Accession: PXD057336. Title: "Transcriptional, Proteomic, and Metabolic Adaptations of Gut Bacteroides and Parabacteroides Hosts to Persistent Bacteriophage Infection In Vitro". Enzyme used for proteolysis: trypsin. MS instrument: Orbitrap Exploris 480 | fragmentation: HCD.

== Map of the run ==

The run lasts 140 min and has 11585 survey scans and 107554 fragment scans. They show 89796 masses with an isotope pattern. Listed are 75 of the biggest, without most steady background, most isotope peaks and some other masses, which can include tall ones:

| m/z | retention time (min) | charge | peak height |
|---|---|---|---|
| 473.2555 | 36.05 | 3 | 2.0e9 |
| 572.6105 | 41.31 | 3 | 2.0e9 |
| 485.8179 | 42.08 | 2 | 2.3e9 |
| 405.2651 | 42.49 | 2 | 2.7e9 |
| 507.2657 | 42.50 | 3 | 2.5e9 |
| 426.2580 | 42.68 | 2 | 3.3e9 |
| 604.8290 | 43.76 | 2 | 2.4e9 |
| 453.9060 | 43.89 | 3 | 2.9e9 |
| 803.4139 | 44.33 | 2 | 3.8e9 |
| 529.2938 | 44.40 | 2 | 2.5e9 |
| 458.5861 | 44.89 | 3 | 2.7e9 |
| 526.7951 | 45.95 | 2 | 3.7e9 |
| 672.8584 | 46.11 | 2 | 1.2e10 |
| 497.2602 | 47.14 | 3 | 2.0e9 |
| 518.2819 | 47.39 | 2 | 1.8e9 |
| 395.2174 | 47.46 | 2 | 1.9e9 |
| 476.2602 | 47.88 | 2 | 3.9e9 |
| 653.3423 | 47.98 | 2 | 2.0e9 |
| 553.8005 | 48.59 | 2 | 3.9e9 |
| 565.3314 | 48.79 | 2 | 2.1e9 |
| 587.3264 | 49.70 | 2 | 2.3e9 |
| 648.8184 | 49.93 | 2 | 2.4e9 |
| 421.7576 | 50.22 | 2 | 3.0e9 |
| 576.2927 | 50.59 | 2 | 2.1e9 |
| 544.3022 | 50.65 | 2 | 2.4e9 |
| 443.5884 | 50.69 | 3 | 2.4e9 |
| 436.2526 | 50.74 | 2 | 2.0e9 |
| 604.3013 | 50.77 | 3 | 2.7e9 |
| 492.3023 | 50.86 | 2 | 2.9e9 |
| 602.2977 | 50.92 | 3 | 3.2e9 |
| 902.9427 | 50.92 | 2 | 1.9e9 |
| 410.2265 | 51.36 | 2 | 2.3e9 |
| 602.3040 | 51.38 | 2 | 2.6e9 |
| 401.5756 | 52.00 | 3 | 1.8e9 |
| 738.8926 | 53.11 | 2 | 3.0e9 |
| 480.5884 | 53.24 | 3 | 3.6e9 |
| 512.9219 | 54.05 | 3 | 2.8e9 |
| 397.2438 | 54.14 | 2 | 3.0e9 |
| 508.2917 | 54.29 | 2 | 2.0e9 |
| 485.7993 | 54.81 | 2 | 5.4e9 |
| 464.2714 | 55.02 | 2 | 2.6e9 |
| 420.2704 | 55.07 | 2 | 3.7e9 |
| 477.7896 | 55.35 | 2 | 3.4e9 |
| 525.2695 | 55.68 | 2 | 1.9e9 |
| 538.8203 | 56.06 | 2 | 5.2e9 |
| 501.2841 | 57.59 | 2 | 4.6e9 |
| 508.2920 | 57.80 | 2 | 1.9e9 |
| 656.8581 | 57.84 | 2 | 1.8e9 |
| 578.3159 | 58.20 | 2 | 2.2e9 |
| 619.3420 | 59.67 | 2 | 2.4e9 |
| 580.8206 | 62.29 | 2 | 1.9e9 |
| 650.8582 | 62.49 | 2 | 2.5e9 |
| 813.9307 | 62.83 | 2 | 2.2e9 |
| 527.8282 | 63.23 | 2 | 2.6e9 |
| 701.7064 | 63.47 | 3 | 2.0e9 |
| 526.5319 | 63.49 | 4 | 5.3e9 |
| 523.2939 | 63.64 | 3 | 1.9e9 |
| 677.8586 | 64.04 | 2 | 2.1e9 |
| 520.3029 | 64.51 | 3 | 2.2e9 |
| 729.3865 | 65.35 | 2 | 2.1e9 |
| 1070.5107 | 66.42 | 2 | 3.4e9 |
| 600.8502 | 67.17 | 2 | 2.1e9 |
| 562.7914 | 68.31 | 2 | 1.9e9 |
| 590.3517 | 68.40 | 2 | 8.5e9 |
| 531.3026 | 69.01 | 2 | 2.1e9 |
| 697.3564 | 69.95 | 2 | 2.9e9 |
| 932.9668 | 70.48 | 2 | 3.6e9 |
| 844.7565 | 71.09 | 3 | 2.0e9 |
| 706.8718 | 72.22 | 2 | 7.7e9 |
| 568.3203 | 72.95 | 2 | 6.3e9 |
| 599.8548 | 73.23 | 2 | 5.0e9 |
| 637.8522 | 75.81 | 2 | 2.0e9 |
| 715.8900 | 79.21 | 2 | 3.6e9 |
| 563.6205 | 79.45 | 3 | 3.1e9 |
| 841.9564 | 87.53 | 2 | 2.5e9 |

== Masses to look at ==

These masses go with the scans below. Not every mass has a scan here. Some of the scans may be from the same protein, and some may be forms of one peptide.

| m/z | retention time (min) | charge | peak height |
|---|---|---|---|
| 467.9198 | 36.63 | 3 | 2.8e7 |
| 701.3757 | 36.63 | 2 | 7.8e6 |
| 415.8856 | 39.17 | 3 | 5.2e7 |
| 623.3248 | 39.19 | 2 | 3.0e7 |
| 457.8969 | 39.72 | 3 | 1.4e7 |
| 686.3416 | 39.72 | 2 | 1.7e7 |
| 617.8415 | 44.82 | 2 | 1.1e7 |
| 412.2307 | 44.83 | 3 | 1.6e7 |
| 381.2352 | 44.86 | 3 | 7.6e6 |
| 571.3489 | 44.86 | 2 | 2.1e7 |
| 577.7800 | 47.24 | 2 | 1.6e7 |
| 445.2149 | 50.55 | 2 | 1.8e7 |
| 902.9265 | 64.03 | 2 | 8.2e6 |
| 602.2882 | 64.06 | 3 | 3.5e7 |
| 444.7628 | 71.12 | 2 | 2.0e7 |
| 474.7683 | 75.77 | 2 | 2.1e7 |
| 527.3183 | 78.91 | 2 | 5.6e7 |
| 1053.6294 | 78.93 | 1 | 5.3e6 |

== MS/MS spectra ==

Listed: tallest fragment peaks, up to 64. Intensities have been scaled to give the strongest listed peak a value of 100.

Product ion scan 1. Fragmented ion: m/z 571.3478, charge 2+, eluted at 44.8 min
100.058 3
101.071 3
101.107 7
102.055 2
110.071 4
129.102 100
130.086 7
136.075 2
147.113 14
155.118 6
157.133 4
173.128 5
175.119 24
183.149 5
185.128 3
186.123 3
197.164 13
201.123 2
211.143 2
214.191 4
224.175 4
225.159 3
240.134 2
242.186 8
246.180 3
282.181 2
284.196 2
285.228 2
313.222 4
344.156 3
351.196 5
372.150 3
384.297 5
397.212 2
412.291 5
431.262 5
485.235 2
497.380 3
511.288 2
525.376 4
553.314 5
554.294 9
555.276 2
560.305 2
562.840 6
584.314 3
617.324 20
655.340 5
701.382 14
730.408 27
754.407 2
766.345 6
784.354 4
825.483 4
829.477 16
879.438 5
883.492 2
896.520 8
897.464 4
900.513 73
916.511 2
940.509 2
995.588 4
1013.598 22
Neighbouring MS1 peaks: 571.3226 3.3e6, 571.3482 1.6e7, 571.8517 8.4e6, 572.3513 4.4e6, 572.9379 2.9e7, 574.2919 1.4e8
Best match: KIAVIGENAVK (99%)
Fragment annotation: [(101.107, "a1+"), (102.055, "immonium E"), (129.102, "y1-H2O+"), (130.086, "y1-NH3+"), (147.113, "y1+"), (157.133, "int IA-CO"), (185.128, "int IA"), (214.191, "a2+"), (224.175, "b2-H2O+"), (225.159, "b2-NH3+"), (242.186, "b2+"), (246.180, "y2+"), (284.196, "int IAV"), (285.228, "a3+"), (313.222, "b3+"), (372.150, "int GENA"), (384.297, "a4+"), (412.291, "b4+"), (431.262, "y4+"), (497.380, "a5+"), (525.376, "b5+"), (560.305, "y5+"), (562.840, "precursor-NH3++"), (617.324, "y6+"), (730.408, "y7+"), (825.483, "b8+"), (829.477, "y8+"), (883.492, "y9-NH3+"), (896.520, "b9+"), (900.513, "y9+"), (995.588, "b10+"), (1013.598, "y10+")]

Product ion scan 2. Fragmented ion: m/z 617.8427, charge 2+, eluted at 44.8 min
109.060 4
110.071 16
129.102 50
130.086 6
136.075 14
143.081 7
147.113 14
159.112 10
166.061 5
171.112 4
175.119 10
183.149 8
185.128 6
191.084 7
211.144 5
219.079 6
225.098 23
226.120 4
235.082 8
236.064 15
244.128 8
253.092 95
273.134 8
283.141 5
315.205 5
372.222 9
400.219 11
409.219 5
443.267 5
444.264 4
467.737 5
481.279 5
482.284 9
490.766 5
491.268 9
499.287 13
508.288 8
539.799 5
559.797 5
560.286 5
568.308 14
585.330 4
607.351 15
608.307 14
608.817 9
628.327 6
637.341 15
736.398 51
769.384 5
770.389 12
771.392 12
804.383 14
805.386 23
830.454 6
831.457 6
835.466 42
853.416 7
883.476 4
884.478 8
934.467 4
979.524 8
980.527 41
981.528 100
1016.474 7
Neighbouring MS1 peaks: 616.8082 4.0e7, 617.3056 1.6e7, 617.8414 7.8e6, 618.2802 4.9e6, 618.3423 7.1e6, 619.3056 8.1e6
Best match: VGDKVEVVYAR (99%)
Fragment annotation: [(129.102, "a2+"), (136.075, "immonium Y"), (175.119, "y1+"), (244.128, "a3+"), (400.219, "b4+"), (409.219, "y3+"), (481.279, "b5-H2O+"), (482.284, "y8++"), (499.287, "b5+"), (508.288, "y4+"), (539.799, "y9++"), (559.797, "y10-NH3++"), (568.308, "y10++"), (607.351, "y5+"), (628.327, "b6+"), (736.398, "y6+"), (835.466, "y7+")]
Probable co-eluting peptide: DHPIYYAGPAK, 2+, precursor 616.30. Ions: y1+ 147.113, b2+ 253.092, y3+ 315.205, y4+ 372.222, y7+ 769.384, y9+ 979.524

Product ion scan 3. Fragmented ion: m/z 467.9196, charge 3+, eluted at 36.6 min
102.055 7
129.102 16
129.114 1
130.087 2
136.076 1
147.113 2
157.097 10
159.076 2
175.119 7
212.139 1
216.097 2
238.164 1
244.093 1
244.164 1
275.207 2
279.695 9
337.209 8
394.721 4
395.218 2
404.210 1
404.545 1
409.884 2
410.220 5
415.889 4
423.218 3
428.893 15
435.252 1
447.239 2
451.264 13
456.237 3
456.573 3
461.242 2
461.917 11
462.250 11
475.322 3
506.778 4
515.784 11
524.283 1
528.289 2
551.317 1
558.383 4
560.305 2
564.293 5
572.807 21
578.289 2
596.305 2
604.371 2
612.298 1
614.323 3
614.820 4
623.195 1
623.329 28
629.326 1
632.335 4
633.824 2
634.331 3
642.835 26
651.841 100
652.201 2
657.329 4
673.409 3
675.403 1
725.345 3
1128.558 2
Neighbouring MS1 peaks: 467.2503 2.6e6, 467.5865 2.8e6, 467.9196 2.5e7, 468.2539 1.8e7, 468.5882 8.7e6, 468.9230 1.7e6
Best match: VGTNELDDKVRR (99%)
Fragment annotation: [(102.055, "immonium E"), (129.102, "a2+"), (129.114, "immonium R"), (157.097, "b2+"), (159.076, "int GT"), (175.119, "y1+"), (216.097, "int TN"), (244.093, "int NE"), (279.695, "y4++"), (337.209, "y5++"), (394.721, "y6++"), (415.889, "y10+++"), (451.264, "y7++"), (461.917, "precursor-H2O+++"), (462.250, "precursor-H2O+++ isotope"), (506.778, "y8-H2O++"), (515.784, "y8++"), (558.383, "y4+"), (564.293, "y9-NH3++"), (572.807, "y9++"), (596.305, "b6-H2O+"), (614.820, "y10-NH3++"), (623.329, "y10++"), (642.835, "y11-H2O++"), (651.841, "y11++"), (673.409, "y5+")]

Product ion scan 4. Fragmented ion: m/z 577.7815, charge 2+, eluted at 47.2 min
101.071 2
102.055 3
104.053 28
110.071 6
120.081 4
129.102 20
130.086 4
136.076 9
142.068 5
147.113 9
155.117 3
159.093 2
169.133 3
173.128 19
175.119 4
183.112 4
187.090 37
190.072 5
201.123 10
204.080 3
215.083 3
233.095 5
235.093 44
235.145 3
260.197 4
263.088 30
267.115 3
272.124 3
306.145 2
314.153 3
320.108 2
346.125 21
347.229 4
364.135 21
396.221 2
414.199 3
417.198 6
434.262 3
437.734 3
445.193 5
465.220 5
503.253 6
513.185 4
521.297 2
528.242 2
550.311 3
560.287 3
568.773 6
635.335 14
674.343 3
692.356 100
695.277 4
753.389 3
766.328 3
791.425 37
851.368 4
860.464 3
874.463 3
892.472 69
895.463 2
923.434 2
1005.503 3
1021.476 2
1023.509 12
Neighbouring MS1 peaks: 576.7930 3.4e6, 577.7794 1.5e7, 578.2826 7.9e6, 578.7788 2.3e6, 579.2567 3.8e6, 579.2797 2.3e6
Best match: MMTVGGGSSSLK (99%)
Fragment annotation: [(104.053, "immonium M"), (129.102, "y1-H2O+"), (130.086, "y1-NH3+"), (147.113, "y1+"), (173.128, "int TV-CO"), (183.112, "int TV-H2O"), (201.123, "int TV"), (215.083, "int MT-H2O"), (233.095, "int MT"), (235.093, "a2+"), (260.197, "y2+"), (263.088, "b2+"), (346.125, "b3-H2O+"), (347.229, "y3+"), (364.135, "b3+"), (434.262, "y4+"), (437.734, "y10-H2O++"), (445.193, "b4-H2O+"), (503.253, "y11-H2O++"), (521.297, "y5+"), (568.773, "precursor-H2O++"), (635.335, "y7+"), (674.343, "y8-H2O+"), (692.356, "y8+"), (791.425, "y9+"), (874.463, "y10-H2O+"), (892.472, "y10+"), (1005.503, "y11-H2O+"), (1023.509, "y11+")]

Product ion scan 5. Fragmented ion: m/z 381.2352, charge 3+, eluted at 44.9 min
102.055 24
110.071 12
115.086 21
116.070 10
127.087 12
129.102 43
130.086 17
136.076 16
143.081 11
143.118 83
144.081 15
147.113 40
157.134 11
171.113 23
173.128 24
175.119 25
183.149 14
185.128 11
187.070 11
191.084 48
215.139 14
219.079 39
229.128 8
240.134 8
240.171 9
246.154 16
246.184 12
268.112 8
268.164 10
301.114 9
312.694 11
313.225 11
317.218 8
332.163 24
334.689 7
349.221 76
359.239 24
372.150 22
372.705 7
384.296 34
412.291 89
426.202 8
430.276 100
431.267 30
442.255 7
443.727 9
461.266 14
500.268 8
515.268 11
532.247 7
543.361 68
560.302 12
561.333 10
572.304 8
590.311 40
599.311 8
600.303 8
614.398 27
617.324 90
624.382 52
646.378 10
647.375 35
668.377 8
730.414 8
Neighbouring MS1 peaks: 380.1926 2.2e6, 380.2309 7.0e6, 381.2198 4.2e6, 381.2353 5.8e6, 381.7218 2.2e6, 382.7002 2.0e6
Same neutral mass as scan 1, at another charge and at about the same time. The peaks in common include that scan's b3+, b4+, y1+, y2+, y4+, y5+, y6+ and y7+.
Best match: KIAVIGENAVK (99%)
Fragment annotation: [(102.055, "immonium E"), (129.102, "y1-H2O+"), (130.086, "y1-NH3+"), (147.113, "y1+"), (246.184, "y2+"), (301.114, "int GEN"), (313.225, "b3+"), (317.218, "y3+"), (372.150, "int GENA"), (384.296, "a4+"), (412.291, "b4+"), (431.267, "y4+"), (442.255, "y9-NH3++"), (560.302, "y5+"), (599.311, "y6-H2O+"), (600.303, "y6-NH3+"), (617.324, "y6+"), (730.414, "y7+")]
Probable co-eluting peptide: M(+15.99)AIAIAR, 2+, precursor 381.22. Ions: y1+ 175.119, b2+ 219.079, y2+ 246.154, b3+ 332.163, y3+ 359.239, y4+ 430.276, y5+ 543.361, y6+ 614.398

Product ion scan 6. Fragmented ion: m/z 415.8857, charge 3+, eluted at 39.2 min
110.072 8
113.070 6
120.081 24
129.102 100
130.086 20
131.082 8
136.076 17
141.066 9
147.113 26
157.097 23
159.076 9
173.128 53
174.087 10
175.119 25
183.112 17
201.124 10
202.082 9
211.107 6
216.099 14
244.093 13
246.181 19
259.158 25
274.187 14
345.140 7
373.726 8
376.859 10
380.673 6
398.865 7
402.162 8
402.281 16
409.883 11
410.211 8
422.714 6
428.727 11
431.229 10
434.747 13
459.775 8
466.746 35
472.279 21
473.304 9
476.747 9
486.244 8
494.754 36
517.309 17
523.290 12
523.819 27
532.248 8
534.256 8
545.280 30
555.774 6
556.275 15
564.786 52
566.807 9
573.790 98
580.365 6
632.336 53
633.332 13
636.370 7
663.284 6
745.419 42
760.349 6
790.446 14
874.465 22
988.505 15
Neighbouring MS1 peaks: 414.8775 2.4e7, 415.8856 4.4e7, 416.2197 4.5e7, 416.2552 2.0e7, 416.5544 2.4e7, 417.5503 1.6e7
Relative to scan 3, this peptide measures about 156.10 Da lighter. Shared peaks include that scan's b2+ and y1+. Moved by the same mass, divided by the ion's charge: that scan's y4+ to 402.281 (y3+ here), y5+ to 517.309 (y4+ here), y5++ to 259.158 (y4++ here), y9++ to 494.754 (y8++ here), y10++ to 545.280 (y9++ here).
Best match: VGTNELDDKVR (99%)
Fragment annotation: [(129.102, "a2+"), (131.082, "int GT-CO"), (141.066, "int GT-H2O"), (157.097, "b2+"), (159.076, "int GT"), (175.119, "y1+"), (216.099, "int TN"), (244.093, "int NE"), (259.158, "y4++"), (274.187, "y2+"), (345.140, "int TNE"), (402.162, "int GTNE"), (402.281, "y3+"), (409.883, "precursor-H2O+++"), (410.211, "precursor-NH3+++"), (428.727, "y7-H2O++"), (486.244, "y8-NH3++"), (494.754, "y8++"), (517.309, "y4+"), (545.280, "y9++"), (564.786, "y10-H2O++"), (573.790, "y10++"), (632.336, "y5+"), (745.419, "y6+"), (874.465, "y7+"), (988.505, "y8+")]

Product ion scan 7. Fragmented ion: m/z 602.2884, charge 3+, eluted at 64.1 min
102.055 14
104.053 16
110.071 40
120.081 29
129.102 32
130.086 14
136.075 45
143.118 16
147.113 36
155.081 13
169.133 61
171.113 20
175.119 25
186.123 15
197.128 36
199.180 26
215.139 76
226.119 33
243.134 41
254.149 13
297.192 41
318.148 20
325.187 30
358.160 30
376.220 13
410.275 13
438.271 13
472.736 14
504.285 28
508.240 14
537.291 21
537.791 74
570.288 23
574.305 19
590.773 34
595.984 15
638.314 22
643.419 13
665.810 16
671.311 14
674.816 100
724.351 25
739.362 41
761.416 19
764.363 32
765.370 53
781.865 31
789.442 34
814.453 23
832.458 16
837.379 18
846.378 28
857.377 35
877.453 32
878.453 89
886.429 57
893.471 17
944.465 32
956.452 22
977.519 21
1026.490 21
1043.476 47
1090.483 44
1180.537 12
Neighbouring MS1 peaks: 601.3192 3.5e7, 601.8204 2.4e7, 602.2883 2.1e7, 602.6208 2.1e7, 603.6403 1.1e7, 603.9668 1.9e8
Best match: LEDVPAHSVGEYFADR (99%)
Fragment annotation: [(102.055, "immonium E"), (110.071, "immonium H"), (120.081, "immonium F"), (136.075, "immonium Y"), (175.119, "y1+"), (215.139, "a2+"), (243.134, "b2+"), (358.160, "b3+"), (590.773, "y10++"), (665.810, "y12-H2O++"), (671.311, "y5+"), (674.816, "y12++"), (724.351, "y13++"), (781.865, "y14++"), (837.379, "y15-H2O++"), (846.378, "y15++"), (857.377, "y7+"), (956.452, "y8+"), (1043.476, "y9+"), (1180.537, "y10+")]
Probable co-eluting peptide: IGM(+15.99)FTFDTQK, 2+, precursor 602.29. Ions: y1+ 147.113, b2+ 171.113, b3+ 318.148, y3+ 376.220, y5+ 638.314, y6+ 739.362, y7+ 886.429, y9+ 1090.483

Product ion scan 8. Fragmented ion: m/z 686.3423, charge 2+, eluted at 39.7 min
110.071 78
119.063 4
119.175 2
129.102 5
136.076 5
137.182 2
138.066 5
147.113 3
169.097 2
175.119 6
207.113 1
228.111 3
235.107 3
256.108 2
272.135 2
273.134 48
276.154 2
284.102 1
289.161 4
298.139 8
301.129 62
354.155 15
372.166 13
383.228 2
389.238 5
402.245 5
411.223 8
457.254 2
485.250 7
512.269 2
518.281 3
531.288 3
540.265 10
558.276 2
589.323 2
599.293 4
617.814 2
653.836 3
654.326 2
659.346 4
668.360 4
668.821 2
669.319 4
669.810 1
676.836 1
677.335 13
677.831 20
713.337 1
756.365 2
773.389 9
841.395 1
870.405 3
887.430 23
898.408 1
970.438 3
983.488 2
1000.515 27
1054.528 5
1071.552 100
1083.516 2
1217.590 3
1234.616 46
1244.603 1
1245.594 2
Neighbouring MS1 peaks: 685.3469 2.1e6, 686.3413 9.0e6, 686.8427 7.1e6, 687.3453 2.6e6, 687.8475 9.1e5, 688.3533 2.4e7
Best match: HYALNNQEINR (99%)
Fragment annotation: [(110.071, "immonium H"), (136.076, "immonium Y"), (175.119, "y1+"), (207.113, "int YA-CO"), (235.107, "int YA"), (272.135, "y2-NH3+"), (273.134, "a2+"), (289.161, "y2+"), (301.129, "b2+"), (354.155, "b3-H2O+"), (372.166, "b3+"), (402.245, "y3+"), (457.254, "a4+"), (485.250, "b4+"), (531.288, "y4+"), (599.293, "b5+"), (617.814, "y10++"), (659.346, "y5+"), (677.335, "precursor-H2O++"), (677.831, "precursor-NH3++"), (713.337, "b6+"), (756.365, "y6-NH3+"), (773.389, "y6+"), (841.395, "b7+"), (870.405, "y7-NH3+"), (887.430, "y7+"), (970.438, "b8+"), (983.488, "y8-NH3+"), (1000.515, "y8+"), (1054.528, "y9-NH3+"), (1071.552, "y9+"), (1083.516, "b9+"), (1217.590, "y10-NH3+"), (1234.616, "y10+")]

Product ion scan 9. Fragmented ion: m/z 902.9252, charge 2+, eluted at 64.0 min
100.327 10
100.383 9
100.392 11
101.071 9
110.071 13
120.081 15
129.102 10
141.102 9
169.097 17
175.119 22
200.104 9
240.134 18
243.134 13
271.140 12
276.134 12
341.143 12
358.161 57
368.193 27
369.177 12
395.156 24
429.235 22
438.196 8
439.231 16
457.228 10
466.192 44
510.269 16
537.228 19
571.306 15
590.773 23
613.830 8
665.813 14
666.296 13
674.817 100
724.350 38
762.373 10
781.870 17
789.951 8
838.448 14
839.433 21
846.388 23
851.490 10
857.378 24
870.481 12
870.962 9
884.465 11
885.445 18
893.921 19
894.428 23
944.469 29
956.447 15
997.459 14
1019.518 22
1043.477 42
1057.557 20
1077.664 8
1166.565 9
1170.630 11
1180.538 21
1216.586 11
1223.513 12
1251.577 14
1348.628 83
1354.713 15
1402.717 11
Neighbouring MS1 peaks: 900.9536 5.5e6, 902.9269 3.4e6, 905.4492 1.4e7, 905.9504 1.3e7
Same neutral mass as scan 7, at another charge and at about the same time. Recurring here: scan 7's y8+, y9+, y10+, y10++, y12++, y13++, y14++ and y15++.
Best match: LEDVPAHSVGEYFADR (99%)
Fragment annotation: [(110.071, "immonium H"), (120.081, "immonium F"), (141.102, "int PA-CO"), (169.097, "int PA"), (175.119, "y1+"), (243.134, "b2+"), (358.161, "b3+"), (429.235, "a4+"), (457.228, "b4+"), (590.773, "y10++"), (665.813, "y12-H2O++"), (674.817, "y12++"), (724.350, "y13++"), (762.373, "b7+"), (781.870, "y14++"), (846.388, "y15++"), (857.378, "y7+"), (893.921, "precursor-H2O++"), (894.428, "precursor-H2O++ isotope"), (956.447, "y8+"), (1043.477, "y9+"), (1180.538, "y10+"), (1251.577, "y11+"), (1348.628, "y12+")]

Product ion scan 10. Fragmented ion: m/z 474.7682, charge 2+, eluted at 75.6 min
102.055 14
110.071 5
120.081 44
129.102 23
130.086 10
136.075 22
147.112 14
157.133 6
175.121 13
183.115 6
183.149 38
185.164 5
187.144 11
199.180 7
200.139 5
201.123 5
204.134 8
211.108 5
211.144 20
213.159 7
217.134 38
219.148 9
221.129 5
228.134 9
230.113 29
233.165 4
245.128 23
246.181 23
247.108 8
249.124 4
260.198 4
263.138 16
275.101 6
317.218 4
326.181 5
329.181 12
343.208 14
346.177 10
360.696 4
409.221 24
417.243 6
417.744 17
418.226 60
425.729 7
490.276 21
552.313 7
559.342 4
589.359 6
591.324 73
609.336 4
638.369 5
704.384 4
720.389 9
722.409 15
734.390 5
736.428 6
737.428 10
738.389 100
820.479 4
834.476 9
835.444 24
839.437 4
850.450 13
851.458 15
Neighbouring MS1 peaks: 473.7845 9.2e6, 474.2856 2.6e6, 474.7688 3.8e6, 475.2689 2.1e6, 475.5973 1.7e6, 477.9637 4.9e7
Best match: LPFTFPAR (99%)
Fragment annotation: [(120.081, "immonium F"), (175.121, "y1+"), (183.149, "a2+"), (211.144, "b2+"), (217.134, "int PF-CO"), (221.129, "int FT-CO"), (245.128, "int PF"), (249.124, "int FT"), (326.181, "y3-NH3+"), (343.208, "y3+"), (346.177, "int PFT"), (360.696, "y6-H2O++"), (409.221, "y7-H2O++"), (418.226, "y7++"), (490.276, "y4+"), (591.324, "y5+"), (738.389, "y6+"), (835.444, "y7+")]

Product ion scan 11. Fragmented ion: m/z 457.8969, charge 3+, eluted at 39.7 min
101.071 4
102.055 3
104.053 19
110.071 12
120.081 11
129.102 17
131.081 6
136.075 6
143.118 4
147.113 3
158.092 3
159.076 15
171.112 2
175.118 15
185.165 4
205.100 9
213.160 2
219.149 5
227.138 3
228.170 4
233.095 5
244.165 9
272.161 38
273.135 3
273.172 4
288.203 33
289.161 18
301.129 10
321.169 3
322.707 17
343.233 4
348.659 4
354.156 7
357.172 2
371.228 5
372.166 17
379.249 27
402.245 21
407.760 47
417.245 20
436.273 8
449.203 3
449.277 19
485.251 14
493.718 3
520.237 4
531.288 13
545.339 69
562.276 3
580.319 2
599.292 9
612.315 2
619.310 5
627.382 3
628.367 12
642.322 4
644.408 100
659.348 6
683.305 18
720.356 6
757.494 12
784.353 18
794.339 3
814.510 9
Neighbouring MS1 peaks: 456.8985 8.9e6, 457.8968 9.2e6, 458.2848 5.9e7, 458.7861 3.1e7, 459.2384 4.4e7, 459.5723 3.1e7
Same neutral mass as scan 8, at another charge and at about the same time. Shared peaks include that scan's b3+, b4+, b5+, y1+, y2+, y3+, y4+ and y5+.
Best match: HYALNNQEINR (99%)
Fragment annotation: [(101.071, "immonium Q"), (102.055, "immonium E"), (110.071, "immonium H"), (136.075, "immonium Y"), (158.092, "y1-NH3+"), (175.118, "y1+"), (273.135, "a2+"), (289.161, "y2+"), (301.129, "b2+"), (321.169, "y5-H2O++"), (348.659, "b6-NH3++"), (354.156, "b3-H2O+"), (357.172, "b6++"), (372.166, "b3+"), (402.245, "y3+"), (485.251, "b4+"), (531.288, "y4+"), (599.292, "b5+"), (642.322, "y5-NH3+"), (659.348, "y5+")]
Probable co-eluting peptide: TGIVKELR, 2+, precursor 458.28. Ions: b2+ 159.076, b3+ 272.161, y2+ 288.203, b4+ 371.228, y3+ 417.245, y4+ 545.339, b6+ 628.367, y5+ 644.408, y6+ 757.494, y7+ 814.510

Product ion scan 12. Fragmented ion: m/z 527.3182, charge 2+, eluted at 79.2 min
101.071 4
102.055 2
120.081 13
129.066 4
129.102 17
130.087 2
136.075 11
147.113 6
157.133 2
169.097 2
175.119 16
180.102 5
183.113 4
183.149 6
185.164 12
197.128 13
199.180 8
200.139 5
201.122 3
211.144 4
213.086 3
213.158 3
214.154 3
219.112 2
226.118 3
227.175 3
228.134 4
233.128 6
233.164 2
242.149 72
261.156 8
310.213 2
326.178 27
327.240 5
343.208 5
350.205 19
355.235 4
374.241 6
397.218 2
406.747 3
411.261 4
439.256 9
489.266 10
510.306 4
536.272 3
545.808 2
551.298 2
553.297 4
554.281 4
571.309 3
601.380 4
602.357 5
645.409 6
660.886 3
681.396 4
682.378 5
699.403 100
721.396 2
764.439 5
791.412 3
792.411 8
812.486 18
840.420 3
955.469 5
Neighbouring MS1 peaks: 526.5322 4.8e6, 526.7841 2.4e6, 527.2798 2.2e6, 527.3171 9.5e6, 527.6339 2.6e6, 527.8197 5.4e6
Best match: GALLPIDLNK (99%)
Fragment annotation: [(101.071, "a2+"), (129.066, "b2+"), (129.102, "y1-H2O+"), (130.087, "y1-NH3+"), (147.113, "y1+"), (183.149, "int LP-CO"), (199.180, "int LL-CO"), (200.139, "int LN-CO"), (211.144, "int LP"), (214.154, "a3+"), (227.175, "int LL"), (228.134, "int LN"), (242.149, "b3+"), (261.156, "y2+"), (327.240, "a4+"), (350.205, "y6++"), (355.235, "b4+"), (374.241, "y3+"), (406.747, "y7++"), (439.256, "int LPID"), (489.266, "y4+"), (553.297, "int PIDLN"), (681.396, "y6-H2O+"), (682.378, "y6-NH3+"), (699.403, "y6+"), (812.486, "y7+")]

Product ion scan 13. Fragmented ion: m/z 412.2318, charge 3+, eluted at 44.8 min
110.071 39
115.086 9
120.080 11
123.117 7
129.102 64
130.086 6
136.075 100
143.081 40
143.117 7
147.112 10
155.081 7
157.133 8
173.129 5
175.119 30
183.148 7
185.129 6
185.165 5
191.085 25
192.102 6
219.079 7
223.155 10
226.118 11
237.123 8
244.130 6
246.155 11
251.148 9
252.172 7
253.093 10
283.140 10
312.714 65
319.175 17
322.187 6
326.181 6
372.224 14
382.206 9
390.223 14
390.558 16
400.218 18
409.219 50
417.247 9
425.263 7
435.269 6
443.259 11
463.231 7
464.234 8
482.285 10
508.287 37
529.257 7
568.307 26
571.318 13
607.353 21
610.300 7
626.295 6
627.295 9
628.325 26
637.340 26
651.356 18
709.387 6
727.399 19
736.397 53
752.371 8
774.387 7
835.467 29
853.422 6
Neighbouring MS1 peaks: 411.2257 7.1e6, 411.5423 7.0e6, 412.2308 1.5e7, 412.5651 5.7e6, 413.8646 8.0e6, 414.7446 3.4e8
Same neutral mass as scan 2, in a different charge state and at about the same time. Recurring here: scan 2's y1+, y3+, y4+, y5+, y6+, y7+, y8++ and y10++.
Best match: VGDKVEVVYAR (99%)
Fragment annotation: [(129.102, "a2+"), (136.075, "immonium Y"), (175.119, "y1+"), (192.102, "b4-NH3++"), (244.130, "a3+"), (246.155, "y2+"), (382.206, "b4-H2O+"), (400.218, "b4+"), (409.219, "y3+"), (482.285, "y8++"), (508.287, "y4+"), (568.307, "y10++"), (607.353, "y5+"), (628.325, "b6+"), (709.387, "b7-H2O+"), (727.399, "b7+"), (736.397, "y6+"), (835.467, "y7+")]
Probable co-eluting peptide: DHPIYYAGPAK, 3+, precursor 411.21. Ions: y1+ 147.112, b2+ 253.093, y4+ 372.224, y5+ 443.259, b4+ 463.231, b5+ 626.295

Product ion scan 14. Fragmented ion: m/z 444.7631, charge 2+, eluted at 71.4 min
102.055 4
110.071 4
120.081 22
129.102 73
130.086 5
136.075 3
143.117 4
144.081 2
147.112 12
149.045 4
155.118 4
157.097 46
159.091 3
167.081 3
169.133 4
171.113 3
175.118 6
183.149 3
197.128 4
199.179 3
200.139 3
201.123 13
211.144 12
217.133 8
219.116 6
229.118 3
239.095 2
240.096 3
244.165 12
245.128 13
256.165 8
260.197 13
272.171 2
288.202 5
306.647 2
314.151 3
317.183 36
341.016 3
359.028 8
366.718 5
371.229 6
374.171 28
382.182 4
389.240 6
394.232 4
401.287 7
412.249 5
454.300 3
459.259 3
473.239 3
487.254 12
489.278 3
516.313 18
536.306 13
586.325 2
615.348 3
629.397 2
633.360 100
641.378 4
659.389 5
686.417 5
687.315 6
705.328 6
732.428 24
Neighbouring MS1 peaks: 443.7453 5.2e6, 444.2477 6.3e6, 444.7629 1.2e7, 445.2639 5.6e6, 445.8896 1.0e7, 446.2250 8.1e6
Best match: GVVPFELK (95%)
Fragment annotation: [(102.055, "immonium E"), (120.081, "immonium F"), (129.102, "a2+"), (130.086, "y1-NH3+"), (147.112, "y1+"), (157.097, "b2+"), (169.133, "int VP-CO"), (197.128, "int VP"), (217.133, "int PF-CO"), (245.128, "int PF"), (256.165, "b3+"), (260.197, "y2+"), (317.183, "y5++"), (366.718, "y6++"), (371.229, "y3-H2O+"), (374.171, "int PFE"), (389.240, "y3+"), (473.239, "int VPFE"), (487.254, "int PFEL"), (536.306, "y4+"), (615.348, "y5-H2O+"), (633.360, "y5+"), (732.428, "y6+")]
Probable co-eluting peptide: ENRFTGLDLLR, 3+, precursor 445.24. Ions: y1+ 175.118, y2+ 288.202, y3+ 401.287, y4+ 516.313, y5+ 629.397, y6+ 686.417, b6+ 705.328

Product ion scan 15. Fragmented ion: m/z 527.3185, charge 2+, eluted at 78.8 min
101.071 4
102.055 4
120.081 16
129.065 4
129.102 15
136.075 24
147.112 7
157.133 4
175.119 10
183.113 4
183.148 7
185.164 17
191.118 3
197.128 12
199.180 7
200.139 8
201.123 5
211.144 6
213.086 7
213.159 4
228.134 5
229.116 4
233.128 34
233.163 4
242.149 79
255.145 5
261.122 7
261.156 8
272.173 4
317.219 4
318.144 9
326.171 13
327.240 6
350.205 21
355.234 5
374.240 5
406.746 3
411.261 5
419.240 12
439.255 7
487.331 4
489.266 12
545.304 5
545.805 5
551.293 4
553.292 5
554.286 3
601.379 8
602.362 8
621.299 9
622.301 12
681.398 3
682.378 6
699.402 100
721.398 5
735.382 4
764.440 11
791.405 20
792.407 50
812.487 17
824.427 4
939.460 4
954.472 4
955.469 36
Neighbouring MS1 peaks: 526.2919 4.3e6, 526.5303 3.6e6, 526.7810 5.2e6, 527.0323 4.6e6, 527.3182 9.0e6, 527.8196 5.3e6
Same precursor as scan 12 and at about the same time. Shared peaks include that scan's y1+, y2+, y3+, y4+, y6+, y6++, y7+ and y7++.
Best match: GALLPIDLNK (99%)
Fragment annotation: [(101.071, "a2+"), (129.065, "b2+"), (129.102, "y1-H2O+"), (147.112, "y1+"), (242.149, "b3+"), (261.156, "y2+"), (326.171, "int PID"), (327.240, "a4+"), (350.205, "y6++"), (355.234, "b4+"), (374.240, "y3+"), (406.746, "y7++"), (439.255, "int LPID"), (489.266, "y4+"), (681.398, "y6-H2O+"), (682.378, "y6-NH3+"), (699.402, "y6+"), (812.487, "y7+")]

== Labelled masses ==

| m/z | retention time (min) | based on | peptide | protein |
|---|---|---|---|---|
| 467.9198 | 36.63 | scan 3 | VGTNELDDKVRR | Glycosyl hydrolase (A0AB37MCC9) |
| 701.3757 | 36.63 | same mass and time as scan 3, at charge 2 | VGTNELDDKVRR | Glycosyl hydrolase (A0AB37MCC9) |
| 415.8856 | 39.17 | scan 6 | VGTNELDDKVR | Glycosyl hydrolase (A0AB37MCC9) |
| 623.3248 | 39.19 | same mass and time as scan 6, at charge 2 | VGTNELDDKVR | Glycosyl hydrolase (A0AB37MCC9) |
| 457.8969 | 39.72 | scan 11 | HYALNNQEINR | Glycosyl hydrolase (A0AB37MCC9) |
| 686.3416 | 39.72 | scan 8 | HYALNNQEINR | Glycosyl hydrolase (A0AB37MCC9) |
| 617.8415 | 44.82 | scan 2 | VGDKVEVVYAR | Glycosyl hydrolase (A0AB37MCC9) |
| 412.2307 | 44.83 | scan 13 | VGDKVEVVYAR | Glycosyl hydrolase (A0AB37MCC9) |
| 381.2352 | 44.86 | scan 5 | KIAVIGENAVK | Glycosyl hydrolase (A0AB37MCC9) |
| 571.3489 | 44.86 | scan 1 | KIAVIGENAVK | Glycosyl hydrolase (A0AB37MCC9) |
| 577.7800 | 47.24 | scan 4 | MMTVGGGSSSLK | Glycosyl hydrolase (A0AB37MCC9) |
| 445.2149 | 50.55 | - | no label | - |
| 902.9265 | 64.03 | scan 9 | LEDVPAHSVGEYFADR | Glycosyl hydrolase (A0AB37MCC9) |
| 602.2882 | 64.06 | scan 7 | LEDVPAHSVGEYFADR | Glycosyl hydrolase (A0AB37MCC9) |
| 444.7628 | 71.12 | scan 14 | GVVPFELK | Glycosyl hydrolase (A0AB37MCC9) |
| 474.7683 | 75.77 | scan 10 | LPFTFPAR | Glycosyl hydrolase (A0AB37MCC9) |
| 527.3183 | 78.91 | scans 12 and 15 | GALLPIDLNK | Glycosyl hydrolase (A0AB37MCC9) |
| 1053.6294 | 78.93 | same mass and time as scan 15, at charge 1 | GALLPIDLNK | Glycosyl hydrolase (A0AB37MCC9) |

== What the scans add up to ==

- Scans 1, 2, 3, 4, 5, 6, 7, 8, 9, 10, 11, 12, 13, 14 and 15: 10 peptides of Glycosyl hydrolase (DWZ32_09755, A0AB37MCC9, Bacteroides intestinalis). These scans cover residues 184-194, 314-325, 368-377, 380-402, 417-427, 560-583 and 733-740 of its 740 residues.